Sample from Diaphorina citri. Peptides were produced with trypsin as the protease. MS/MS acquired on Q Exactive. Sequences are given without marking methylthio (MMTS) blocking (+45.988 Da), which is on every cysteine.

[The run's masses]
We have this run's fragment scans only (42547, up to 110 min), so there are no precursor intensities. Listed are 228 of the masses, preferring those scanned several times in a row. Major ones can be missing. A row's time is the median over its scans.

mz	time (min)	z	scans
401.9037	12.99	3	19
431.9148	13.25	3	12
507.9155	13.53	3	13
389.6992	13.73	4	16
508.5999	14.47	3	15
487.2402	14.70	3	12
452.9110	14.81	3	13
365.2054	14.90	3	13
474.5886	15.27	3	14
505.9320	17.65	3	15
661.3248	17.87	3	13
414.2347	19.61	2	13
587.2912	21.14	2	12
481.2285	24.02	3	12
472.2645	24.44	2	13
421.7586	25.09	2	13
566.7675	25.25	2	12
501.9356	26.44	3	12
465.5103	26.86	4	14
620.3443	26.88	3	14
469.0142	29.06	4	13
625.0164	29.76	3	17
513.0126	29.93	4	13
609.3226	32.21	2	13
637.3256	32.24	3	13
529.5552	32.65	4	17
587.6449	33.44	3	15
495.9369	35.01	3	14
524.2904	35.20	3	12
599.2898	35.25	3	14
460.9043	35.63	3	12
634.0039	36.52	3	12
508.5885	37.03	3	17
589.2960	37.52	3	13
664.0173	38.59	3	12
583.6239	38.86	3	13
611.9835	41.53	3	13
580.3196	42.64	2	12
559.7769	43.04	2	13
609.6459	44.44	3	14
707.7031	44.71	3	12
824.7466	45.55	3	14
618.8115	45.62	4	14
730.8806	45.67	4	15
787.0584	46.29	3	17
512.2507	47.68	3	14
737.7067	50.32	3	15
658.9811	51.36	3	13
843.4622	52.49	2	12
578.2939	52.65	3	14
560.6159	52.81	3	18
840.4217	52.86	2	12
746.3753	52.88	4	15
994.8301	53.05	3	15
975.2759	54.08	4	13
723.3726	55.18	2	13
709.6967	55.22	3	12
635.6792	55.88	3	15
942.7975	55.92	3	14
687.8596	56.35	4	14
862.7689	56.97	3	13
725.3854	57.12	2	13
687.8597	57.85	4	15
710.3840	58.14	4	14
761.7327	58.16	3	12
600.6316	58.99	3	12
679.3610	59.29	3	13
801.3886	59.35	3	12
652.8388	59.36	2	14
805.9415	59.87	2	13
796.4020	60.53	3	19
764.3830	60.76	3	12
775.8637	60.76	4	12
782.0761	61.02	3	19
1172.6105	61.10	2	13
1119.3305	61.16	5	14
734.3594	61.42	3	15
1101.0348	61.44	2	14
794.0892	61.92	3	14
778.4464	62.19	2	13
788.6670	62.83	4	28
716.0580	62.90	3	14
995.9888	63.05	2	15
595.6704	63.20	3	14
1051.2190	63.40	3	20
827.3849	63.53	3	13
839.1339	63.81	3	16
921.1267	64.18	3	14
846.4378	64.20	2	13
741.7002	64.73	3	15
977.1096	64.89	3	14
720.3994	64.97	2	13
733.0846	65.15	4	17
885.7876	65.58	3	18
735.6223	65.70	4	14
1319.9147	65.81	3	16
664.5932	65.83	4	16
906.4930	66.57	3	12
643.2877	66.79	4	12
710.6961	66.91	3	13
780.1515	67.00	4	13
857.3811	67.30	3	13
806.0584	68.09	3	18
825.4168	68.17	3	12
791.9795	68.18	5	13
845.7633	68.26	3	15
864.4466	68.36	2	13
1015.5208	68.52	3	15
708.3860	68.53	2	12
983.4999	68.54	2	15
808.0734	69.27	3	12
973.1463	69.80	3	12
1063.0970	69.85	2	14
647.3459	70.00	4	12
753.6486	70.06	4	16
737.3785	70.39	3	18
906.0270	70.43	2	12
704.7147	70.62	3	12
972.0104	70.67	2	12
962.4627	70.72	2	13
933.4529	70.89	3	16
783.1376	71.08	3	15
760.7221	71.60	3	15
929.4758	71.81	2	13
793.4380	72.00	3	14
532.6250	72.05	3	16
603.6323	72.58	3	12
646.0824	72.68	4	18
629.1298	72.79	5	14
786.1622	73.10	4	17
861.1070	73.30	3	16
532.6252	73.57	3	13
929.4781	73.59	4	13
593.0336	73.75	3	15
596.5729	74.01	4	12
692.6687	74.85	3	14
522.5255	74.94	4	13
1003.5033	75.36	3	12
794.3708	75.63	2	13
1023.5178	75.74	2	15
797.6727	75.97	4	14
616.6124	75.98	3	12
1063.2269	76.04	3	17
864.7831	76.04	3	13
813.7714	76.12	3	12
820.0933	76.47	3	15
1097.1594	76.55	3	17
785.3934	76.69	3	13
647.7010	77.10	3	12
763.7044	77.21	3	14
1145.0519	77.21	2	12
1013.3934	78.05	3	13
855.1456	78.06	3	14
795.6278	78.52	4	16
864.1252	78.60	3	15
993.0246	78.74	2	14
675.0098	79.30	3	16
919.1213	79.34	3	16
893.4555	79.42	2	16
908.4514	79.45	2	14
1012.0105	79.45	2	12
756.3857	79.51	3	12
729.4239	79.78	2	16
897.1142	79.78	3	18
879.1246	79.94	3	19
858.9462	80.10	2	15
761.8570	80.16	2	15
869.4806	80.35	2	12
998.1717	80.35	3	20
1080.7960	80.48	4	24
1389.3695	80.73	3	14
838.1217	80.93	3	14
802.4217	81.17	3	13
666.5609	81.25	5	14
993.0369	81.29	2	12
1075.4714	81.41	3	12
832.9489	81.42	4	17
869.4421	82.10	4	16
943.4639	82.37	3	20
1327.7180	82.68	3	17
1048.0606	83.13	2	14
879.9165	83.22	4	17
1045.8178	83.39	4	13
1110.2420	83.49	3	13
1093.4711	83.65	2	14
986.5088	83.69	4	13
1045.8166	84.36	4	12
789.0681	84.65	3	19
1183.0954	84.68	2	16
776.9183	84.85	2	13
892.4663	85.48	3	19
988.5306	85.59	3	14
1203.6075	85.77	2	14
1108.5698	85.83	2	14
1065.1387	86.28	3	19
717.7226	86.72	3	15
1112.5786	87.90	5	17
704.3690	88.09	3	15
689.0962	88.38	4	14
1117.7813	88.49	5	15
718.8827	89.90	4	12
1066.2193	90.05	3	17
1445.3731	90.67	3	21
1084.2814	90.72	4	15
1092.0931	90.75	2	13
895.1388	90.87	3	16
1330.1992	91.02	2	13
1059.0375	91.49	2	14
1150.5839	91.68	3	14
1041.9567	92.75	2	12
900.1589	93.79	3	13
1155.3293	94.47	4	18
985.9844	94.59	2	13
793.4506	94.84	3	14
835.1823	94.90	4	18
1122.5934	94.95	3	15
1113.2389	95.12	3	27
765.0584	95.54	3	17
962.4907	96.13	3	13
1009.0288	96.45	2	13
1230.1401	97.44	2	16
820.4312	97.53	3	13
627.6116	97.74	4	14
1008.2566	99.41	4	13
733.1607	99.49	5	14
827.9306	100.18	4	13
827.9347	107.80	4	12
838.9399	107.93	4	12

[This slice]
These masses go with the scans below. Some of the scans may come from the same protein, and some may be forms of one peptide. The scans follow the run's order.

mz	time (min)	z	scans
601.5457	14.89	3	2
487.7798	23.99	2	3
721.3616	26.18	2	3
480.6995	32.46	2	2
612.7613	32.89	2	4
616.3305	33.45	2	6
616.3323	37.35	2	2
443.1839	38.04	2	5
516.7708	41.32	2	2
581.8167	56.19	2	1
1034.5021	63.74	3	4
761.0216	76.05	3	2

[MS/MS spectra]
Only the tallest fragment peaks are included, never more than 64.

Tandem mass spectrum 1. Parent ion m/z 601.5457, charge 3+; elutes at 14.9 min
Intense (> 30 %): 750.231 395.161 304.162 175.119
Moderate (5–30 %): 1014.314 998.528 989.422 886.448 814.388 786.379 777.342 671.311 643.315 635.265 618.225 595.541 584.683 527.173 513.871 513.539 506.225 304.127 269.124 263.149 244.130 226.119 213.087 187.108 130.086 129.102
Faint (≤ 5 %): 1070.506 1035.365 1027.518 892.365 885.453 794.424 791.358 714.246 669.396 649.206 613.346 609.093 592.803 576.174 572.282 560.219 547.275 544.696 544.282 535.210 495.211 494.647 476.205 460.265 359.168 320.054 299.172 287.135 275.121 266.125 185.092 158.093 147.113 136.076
Sequence: CDRRPDCDDESDER
Confidence: 90%
Source protein: Very low-density lipoprotein receptor-like (LOC103518120, A0A3Q0JGI2)
Fragment matches: y1 (175.119); y2 (304.162); y4 (506.225); y5 (635.265); y8 (1014.314); y12^3 (513.539); b6^2 (395.161); b8^2 (527.173); b9^2 (584.683); b10^2 (649.206); b12^2 (750.231); y1-17 (158.093); y2-17 (287.135); b9-17^2 (576.174); precursor-18^3 (595.541); int PD-28 (185.092); int PD (213.087); y12^3 M+1 (513.871)

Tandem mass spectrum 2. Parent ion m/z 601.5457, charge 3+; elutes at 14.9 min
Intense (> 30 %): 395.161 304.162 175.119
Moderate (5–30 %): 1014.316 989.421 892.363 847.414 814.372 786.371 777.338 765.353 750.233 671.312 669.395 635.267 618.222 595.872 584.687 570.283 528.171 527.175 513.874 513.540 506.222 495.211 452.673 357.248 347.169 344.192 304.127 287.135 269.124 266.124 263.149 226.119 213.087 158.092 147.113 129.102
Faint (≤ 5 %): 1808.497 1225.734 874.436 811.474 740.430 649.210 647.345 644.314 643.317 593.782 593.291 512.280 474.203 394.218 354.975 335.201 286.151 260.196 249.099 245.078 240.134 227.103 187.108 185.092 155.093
The same precursor as scan 1 and at about the same time. The peaks in common include that scan's b10^2, b12^2, y1, y2, y4, y5, y8 and y12^3.
Sequence: CDRRPDCDDESDER
Confidence: 90%
Source protein: Very low-density lipoprotein receptor-like (LOC103518120, A0A3Q0JGI2)
Fragment matches: y1 (175.119); y2 (304.162); y4 (506.222); y5 (635.267); y8 (1014.316); y12^3 (513.540); b6^2 (395.161); b8^2 (527.175); b9^2 (584.687); b10^2 (649.210); b12^2 (750.233); y1-17 (158.092); y2-18 (286.151); y2-17 (287.135); precursor-17^3 (595.872); int PD-28 (185.092); int PD (213.087); int DE (245.078); y12^3 M+1 (513.874)

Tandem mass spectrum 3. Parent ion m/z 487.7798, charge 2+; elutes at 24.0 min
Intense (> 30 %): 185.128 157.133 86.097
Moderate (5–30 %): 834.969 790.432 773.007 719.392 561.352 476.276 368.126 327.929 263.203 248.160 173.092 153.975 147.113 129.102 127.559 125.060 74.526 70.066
Sequence: AIDKADLTK
Confidence: 98%
Source protein: Titin-like (LOC103505994, A0A1S3CVD1)
Fragment matches: y1 (147.113); y2 (248.160); y4 (476.276); y7 (790.432); b2 (185.128); y1-18 (129.102); a2 (157.133); imm(L/I) (86.097)

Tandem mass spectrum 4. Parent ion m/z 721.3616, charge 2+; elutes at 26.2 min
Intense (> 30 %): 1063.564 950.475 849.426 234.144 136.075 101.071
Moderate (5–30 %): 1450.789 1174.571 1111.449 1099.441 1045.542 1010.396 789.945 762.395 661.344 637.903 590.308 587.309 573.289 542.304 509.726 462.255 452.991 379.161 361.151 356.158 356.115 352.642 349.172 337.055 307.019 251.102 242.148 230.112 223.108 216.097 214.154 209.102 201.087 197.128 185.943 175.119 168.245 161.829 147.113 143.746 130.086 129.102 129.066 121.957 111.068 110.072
Sequence: YSQLTSTAQLDSK
Confidence: 99%
Source protein: Small ribosomal subunit protein uS13 (LOC103512510, Q0PXX0)
Fragment matches: y1 (147.113); y2 (234.144); y3 (349.172); y4 (462.255); y5 (590.308); y6 (661.344); y7 (762.395); y8 (849.426); y9 (950.475); y10 (1063.564); b2 (251.102); b3 (379.161); y1-18 (129.102); y1-17 (130.086); y5-17 (573.289); y10-18 (1045.542); y11-18^2 (587.309); b3-18 (361.151); a2 (223.108); int QL-28 (214.154); int SQ (216.097); int QL (242.148); imm(Q) (101.071); imm(Y) (136.075)

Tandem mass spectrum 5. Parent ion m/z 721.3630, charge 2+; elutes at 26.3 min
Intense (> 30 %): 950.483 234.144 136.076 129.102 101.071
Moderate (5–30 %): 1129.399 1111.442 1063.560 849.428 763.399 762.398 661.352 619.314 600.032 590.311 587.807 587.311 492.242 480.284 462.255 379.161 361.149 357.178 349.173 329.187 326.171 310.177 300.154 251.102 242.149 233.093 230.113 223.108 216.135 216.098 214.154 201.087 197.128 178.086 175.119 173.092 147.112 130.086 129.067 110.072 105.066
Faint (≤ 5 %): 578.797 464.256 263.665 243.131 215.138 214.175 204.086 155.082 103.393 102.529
Same precursor as scan 4 and at about the same time. Recurring here: scan 4's y3, y4, y5, y6, y7, y8, y9 and y10.
Sequence: YSQLTSTAQLDSK
Confidence: 99%
Source protein: Small ribosomal subunit protein uS13 (LOC103512510, Q0PXX0)
Fragment matches: y1 (147.112); y2 (234.144); y3 (349.173); y4 (462.255); y5 (590.311); y6 (661.352); y7 (762.398); y8 (849.428); y9 (950.483); y10 (1063.560); b2 (251.102); b3 (379.161); b4 (492.242); y1-18 (129.102); y1-17 (130.086); y2-18 (216.135); y11-18^2 (587.311); y11-17^2 (587.807); b2-18 (233.093); b3-18 (361.149); a2 (223.108); int TA-18 (155.082); int TA (173.092); int LT-18 (197.128); int QL-28 (214.154); int LT (215.138); int SQ (216.098); int QL (242.149); int QLD (357.178); imm(Q) (101.071); imm(Y) (136.076)

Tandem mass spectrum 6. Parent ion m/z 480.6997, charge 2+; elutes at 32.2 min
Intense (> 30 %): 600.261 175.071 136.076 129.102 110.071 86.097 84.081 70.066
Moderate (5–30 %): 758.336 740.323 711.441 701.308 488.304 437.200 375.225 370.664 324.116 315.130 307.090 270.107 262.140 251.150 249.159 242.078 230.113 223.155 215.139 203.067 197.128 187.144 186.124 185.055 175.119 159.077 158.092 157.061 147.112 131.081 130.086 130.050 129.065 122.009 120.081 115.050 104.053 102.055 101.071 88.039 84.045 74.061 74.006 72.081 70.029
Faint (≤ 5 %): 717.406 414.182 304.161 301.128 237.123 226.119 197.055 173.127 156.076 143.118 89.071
Sequence: DSGTYLCR
Confidence: 99%
Source protein: Very low-density lipoprotein receptor-like (LOC103518120, A0A3Q0JGI2)
Fragment matches: y1 (175.119); y2 (324.116); y3 (437.200); y4 (600.261); y5 (701.308); y6 (758.336); b2 (203.067); y1-17 (158.092); y2-17 (307.090); y6-18 (740.323); y6-18^2 (370.664); y7-18^2 (414.182); b2-18 (185.055); b3-18 (242.078); a1 (88.039); a2 (175.071); int GT-28 (131.081); int GT (159.077); imm(T) (74.061); imm(L/I) (86.097); imm(Y) (136.076)

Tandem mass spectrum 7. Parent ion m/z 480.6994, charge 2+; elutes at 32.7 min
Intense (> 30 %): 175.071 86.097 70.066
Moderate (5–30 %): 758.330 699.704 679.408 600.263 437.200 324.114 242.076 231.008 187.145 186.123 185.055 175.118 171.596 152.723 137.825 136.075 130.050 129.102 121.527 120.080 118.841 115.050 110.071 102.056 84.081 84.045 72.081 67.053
Same precursor as scan 6. Shared peaks include scan 6's y1, y2, y3, y4 and y6.
Sequence: DSGTYLCR
Confidence: 99%
Source protein: Very low-density lipoprotein receptor-like (LOC103518120, A0A3Q0JGI2)
Fragment matches: y1 (175.118); y2 (324.114); y3 (437.200); y4 (600.263); y6 (758.330); b2-18 (185.055); b3-18 (242.076); a2 (175.071); imm(L/I) (86.097); imm(Y) (136.075)

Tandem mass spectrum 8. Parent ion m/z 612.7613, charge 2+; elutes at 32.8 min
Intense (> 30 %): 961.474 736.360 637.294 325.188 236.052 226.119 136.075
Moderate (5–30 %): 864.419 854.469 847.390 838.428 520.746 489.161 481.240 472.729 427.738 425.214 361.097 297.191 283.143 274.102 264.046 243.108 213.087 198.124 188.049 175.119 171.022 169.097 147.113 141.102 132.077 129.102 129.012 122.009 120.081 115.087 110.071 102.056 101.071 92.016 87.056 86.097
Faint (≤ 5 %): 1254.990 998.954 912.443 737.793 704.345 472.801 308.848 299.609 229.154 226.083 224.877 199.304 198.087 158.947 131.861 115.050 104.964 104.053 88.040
Sequence: NCPQVPDYSR
Confidence: 99%
Source protein: Very low-density lipoprotein receptor-like (LOC103518120, A0A3Q0JGI2)
Fragment matches: y1 (175.119); y3 (425.214); y5 (637.294); y6 (736.360); y7 (864.419); y8 (961.474); y8^2 (481.240); b2 (264.046); b3 (361.097); b4 (489.161); y7-17 (847.390); y8-17^2 (472.729); a1 (87.056); a2 (236.052); int PQ-28 (198.124); int PD (213.087); int PQ (226.119); int PQV (325.188); imm(D) (88.040); imm(Q) (101.071); imm(Y) (136.075)

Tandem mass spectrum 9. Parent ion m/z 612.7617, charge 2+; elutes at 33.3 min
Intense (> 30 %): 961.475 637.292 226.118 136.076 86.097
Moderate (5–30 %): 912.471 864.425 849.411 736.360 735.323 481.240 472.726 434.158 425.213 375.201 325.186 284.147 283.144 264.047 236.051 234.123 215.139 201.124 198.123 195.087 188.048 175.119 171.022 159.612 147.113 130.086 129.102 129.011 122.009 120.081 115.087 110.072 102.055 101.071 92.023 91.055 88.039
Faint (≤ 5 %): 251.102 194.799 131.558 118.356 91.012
The same precursor as scan 8. The peaks in common include scan 8's b2, y1, y3, y5, y6, y7, y8 and y8^2.
Sequence: NCPQVPDYSR
Confidence: 99%
Source protein: Very low-density lipoprotein receptor-like (LOC103518120, A0A3Q0JGI2)
Fragment matches: y1 (175.119); y3 (425.213); y5 (637.292); y6 (736.360); y7 (864.425); y8 (961.475); y8^2 (481.240); b2 (264.047); y8-17^2 (472.726); a2 (236.051); int PQ-28 (198.123); int PQ (226.118); int YS (251.102); int PQV (325.186); imm(D) (88.039); imm(Q) (101.071); imm(Y) (136.076)

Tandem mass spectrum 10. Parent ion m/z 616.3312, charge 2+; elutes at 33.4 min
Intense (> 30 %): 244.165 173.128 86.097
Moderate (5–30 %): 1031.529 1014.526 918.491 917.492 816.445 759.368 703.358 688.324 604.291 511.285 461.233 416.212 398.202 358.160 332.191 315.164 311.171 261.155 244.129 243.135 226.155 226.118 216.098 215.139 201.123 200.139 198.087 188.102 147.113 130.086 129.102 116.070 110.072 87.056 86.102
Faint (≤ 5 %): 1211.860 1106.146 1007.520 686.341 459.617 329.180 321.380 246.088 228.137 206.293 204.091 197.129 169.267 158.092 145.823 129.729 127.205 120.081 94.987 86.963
Sequence: SLNNETILEAK
Confidence: 50%
Source protein: Uncharacterized protein LOC113472334 (LOC113472334, A0A3Q0JLV7), if the peptide is right
Fragment matches: y1 (147.113); y8 (917.492); y9 (1031.529); b2 (201.123); b3 (315.164); b9 (1014.526); y1-18 (129.102); y1-17 (130.086); y2-18 (200.139); y3-18 (329.180); a2 (173.128); imm(L/I) (86.097); imm(N) (87.056)

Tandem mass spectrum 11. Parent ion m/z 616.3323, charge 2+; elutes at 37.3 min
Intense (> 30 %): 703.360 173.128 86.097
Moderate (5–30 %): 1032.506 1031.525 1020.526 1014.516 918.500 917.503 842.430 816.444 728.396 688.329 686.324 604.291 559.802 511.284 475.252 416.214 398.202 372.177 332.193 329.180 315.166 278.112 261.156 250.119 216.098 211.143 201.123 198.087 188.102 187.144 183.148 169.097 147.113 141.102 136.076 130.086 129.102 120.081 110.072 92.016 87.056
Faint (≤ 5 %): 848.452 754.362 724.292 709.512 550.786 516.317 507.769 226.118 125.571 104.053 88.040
Sequence: SLNNETILEAK
Confidence: 55%
Source protein: Uncharacterized protein LOC113472334 (LOC113472334, A0A3Q0JLV7), if the peptide is right
Fragment matches: y1 (147.113); y8 (917.503); y9 (1031.525); b2 (201.123); b3 (315.166); b9 (1014.516); y1-18 (129.102); y1-17 (130.086); y3-18 (329.180); b7-18 (754.362); a2 (173.128); imm(L/I) (86.097); imm(N) (87.056)

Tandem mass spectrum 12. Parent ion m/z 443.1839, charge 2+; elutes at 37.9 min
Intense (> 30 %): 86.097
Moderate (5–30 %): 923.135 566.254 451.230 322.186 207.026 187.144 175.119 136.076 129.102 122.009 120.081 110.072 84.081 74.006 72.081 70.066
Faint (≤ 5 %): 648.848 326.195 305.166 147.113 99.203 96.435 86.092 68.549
Sequence: CGIDEFR
Confidence: 99%
Source protein: Very low-density lipoprotein receptor-like (LOC103518120, A0A3Q0JGI2)
Fragment matches: y1 (175.119); y2 (322.186); y3 (451.230); y4 (566.254); b2 (207.026); y2-17 (305.166); a1 (122.009); imm(L/I) (86.097); imm(F) (120.081)

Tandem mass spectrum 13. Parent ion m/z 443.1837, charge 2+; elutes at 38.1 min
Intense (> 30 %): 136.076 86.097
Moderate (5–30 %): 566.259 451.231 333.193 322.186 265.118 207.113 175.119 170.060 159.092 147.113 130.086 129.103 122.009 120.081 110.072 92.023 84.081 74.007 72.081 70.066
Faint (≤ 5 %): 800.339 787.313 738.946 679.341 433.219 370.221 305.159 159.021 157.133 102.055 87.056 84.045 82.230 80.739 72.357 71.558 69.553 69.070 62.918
The same precursor as scan 12 and at about the same time. Shared peaks include scan 12's y1, y2, y3 and y4.
Sequence: CGIDEFR
Confidence: 99%
Source protein: Very low-density lipoprotein receptor-like (LOC103518120, A0A3Q0JGI2)
Fragment matches: y1 (175.119); y2 (322.186); y3 (451.231); y4 (566.259); y5 (679.341); y2-17 (305.159); y3-18 (433.219); a1 (122.009); imm(E-18) (84.045); imm(L/I) (86.097); imm(E) (102.055); imm(F) (120.081)

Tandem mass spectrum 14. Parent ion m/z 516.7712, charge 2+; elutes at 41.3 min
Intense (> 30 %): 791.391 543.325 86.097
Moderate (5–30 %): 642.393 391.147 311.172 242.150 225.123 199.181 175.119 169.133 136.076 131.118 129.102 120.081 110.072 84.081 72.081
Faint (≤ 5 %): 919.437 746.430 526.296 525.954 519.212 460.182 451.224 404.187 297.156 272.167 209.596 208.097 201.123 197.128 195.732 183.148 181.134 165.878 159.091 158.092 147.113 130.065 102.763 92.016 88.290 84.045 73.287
Sequence: LQCVPLSAR
Confidence: 99%
Source protein: Very low-density lipoprotein receptor-like (LOC103518120, A0A3Q0JGI2)
Fragment matches: y1 (175.119); y5 (543.325); y5^2 (272.167); y6 (642.393); y7 (791.391); b2 (242.150); b3 (391.147); y1-17 (158.092); y5-17 (526.296); y8-18^2 (451.224); b2-17 (225.123); int VP-28 (169.133); int VP (197.128); int LS (201.123); imm(V) (72.081); imm(Q-17) (84.045); imm(L/I) (86.097)

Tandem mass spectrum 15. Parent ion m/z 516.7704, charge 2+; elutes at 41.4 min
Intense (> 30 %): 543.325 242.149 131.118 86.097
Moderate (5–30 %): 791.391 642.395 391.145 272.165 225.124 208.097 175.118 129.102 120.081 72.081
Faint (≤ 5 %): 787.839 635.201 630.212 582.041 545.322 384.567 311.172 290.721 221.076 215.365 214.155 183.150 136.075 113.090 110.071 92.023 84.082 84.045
Same precursor as scan 14 and at about the same time. Recurring here: scan 14's b2, b3, y1, y5, y5^2, y6 and y7.
Sequence: LQCVPLSAR
Confidence: 99%
Source protein: Very low-density lipoprotein receptor-like (LOC103518120, A0A3Q0JGI2)
Fragment matches: y1 (175.118); y5 (543.325); y5^2 (272.165); y6 (642.395); y7 (791.391); b2 (242.149); b3 (391.145); b2-17 (225.124); a2 (214.155); imm(V) (72.081); imm(Q-17) (84.045); imm(L/I) (86.097)

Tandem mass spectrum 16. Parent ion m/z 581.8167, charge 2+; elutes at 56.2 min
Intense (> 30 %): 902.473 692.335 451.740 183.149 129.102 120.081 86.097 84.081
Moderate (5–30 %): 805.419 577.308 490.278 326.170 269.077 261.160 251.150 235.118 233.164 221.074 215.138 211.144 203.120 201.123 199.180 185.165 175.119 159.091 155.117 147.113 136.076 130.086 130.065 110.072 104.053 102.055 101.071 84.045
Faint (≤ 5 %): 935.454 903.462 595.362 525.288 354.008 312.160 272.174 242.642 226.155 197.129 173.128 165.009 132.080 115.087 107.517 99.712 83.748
Sequence: FLPLDSPFAR
Confidence: 99%
Source protein: Uncharacterized protein LOC103518694 (LOC103518694, A0A1S3DJ24)
Fragment matches: y1 (175.119); y4 (490.278); y5 (577.308); y6 (692.335); y7 (805.419); y8 (902.473); y8^2 (451.740); b2 (261.160); a2 (233.164); int LP-28 (183.149); int LP (211.144); int PLD (326.170); imm(L/I) (86.097); imm(F) (120.081)

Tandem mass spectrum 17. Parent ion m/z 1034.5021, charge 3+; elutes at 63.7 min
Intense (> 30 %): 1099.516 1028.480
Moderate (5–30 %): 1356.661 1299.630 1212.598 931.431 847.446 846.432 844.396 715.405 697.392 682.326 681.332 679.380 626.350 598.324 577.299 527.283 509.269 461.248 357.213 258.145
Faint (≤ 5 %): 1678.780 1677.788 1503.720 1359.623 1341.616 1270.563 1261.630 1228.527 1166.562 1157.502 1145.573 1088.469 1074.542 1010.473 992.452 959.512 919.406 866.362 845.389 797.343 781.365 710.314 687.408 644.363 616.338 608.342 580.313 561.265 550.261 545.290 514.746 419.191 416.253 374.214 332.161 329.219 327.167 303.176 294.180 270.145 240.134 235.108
Sequence: unassigned

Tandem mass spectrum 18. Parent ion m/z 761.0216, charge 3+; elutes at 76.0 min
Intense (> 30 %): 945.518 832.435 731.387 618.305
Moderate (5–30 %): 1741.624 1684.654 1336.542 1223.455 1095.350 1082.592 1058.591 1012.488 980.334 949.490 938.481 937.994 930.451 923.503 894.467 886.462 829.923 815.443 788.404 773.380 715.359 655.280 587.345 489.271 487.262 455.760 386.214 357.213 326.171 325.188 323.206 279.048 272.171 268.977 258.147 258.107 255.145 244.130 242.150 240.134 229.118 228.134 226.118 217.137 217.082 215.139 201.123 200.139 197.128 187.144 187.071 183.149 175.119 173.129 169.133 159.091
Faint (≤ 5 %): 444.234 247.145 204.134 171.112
Sequence: AGECSEEEVDKIITIMTNPR
Confidence: 99%
Source protein: Small ribosomal subunit protein uS13 (LOC103512510, Q0PXX0)
Fragment matches: y1 (175.119); y2 (272.171); y3 (386.214); y4 (487.262); y5 (618.305); y6 (731.387); y7 (832.435); y8 (945.518); y9 (1058.591); y15^2 (894.467); y16^2 (937.994); y17^2 (1012.488); b3 (258.107); b9 (980.334); b10 (1095.350); b11 (1223.455); b12 (1336.542); y2-17 (255.145); int GE (187.071); int IT-28 (187.144); int IT-18 (197.128); int EV-28 (201.123); int IT (215.139); int SE (217.082); int EV (229.118); int DK (244.130); int EC (279.048); int DKI (357.213)

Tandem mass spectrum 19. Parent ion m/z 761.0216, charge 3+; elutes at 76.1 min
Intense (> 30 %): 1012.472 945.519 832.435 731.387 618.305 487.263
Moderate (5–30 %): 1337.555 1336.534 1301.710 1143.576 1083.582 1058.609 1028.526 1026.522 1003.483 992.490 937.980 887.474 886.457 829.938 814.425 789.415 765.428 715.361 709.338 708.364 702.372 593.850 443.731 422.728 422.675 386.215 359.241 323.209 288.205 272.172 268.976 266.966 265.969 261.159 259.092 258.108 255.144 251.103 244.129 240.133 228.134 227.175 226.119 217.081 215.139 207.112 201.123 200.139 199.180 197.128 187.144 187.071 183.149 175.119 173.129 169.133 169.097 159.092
Same precursor as scan 18 and at about the same time. Recurring here: scan 18's y4, y5, y6, y7, y8, y9, y16^2 and y17^2.
Sequence: AGECSEEEVDKIITIMTNPR
Confidence: 99%
Source protein: Small ribosomal subunit protein uS13 (LOC103512510, Q0PXX0)
Fragment matches: y1 (175.119); y2 (272.172); y3 (386.215); y4 (487.263); y5 (618.305); y6 (731.387); y7 (832.435); y8 (945.519); y9 (1058.609); y10^2 (593.850); y11 (1301.710); y13^2 (765.428); y14^2 (829.938); y16^2 (937.980); y17^2 (1012.472); b3 (258.108); b12 (1336.534); y2-17 (255.144); y7-18 (814.425); y17-18^2 (1003.483); int GE (187.071); int IT-28 (187.144); int IT-18 (197.128); int II-28 (199.180); int IT (215.139); int SE (217.081); int II (227.175); int DK (244.129); int EE (259.092)

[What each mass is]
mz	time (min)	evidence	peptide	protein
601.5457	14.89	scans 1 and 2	CDRRPDCDDESDER	Very low-density lipoprotein receptor-like (A0A3Q0JGI2)
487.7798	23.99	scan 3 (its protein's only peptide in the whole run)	AIDKADLTK	Titin-like (A0A1S3CVD1) (rests on one peptide)
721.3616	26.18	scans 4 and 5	YSQLTSTAQLDSK	Small ribosomal subunit protein uS13 (Q0PXX0)
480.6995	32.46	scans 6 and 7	DSGTYLCR	Very low-density lipoprotein receptor-like (A0A3Q0JGI2)
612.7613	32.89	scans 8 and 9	NCPQVPDYSR	Very low-density lipoprotein receptor-like (A0A3Q0JGI2)
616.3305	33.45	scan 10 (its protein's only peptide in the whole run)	SLNNETILEAK (only a guess)	Uncharacterized protein LOC113472334 (A0A3Q0JLV7), if the peptide is right (rests on one peptide)
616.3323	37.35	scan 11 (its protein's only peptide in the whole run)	SLNNETILEAK (uncertain)	Uncharacterized protein LOC113472334 (A0A3Q0JLV7), if the peptide is right (rests on one peptide)
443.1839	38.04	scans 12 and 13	CGIDEFR	Very low-density lipoprotein receptor-like (A0A3Q0JGI2)
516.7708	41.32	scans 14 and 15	LQCVPLSAR	Very low-density lipoprotein receptor-like (A0A3Q0JGI2)
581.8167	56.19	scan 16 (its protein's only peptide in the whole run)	FLPLDSPFAR	Uncharacterized protein LOC103518694 (A0A1S3DJ24) (rests on one peptide)
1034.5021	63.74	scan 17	no label	-
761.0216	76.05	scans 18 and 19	AGECSEEEVDKIITIMTNPR	Small ribosomal subunit protein uS13 (Q0PXX0)

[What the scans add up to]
- Scans 1, 2, 6, 7, 8, 9, 12, 13, 14 and 15: 5 peptides of Very low-density lipoprotein receptor-like (LOC103518120, A0A3Q0JGI2). These scans cover residues 58-74, 175-188, 222-230 and 314-321 of its 341 residues.
- Scans 4, 5, 18 and 19: 2 peptides of Small ribosomal subunit protein uS13 (LOC103512510, Q0PXX0). These scans cover residues 56-75 and 95-107 of its 153 residues.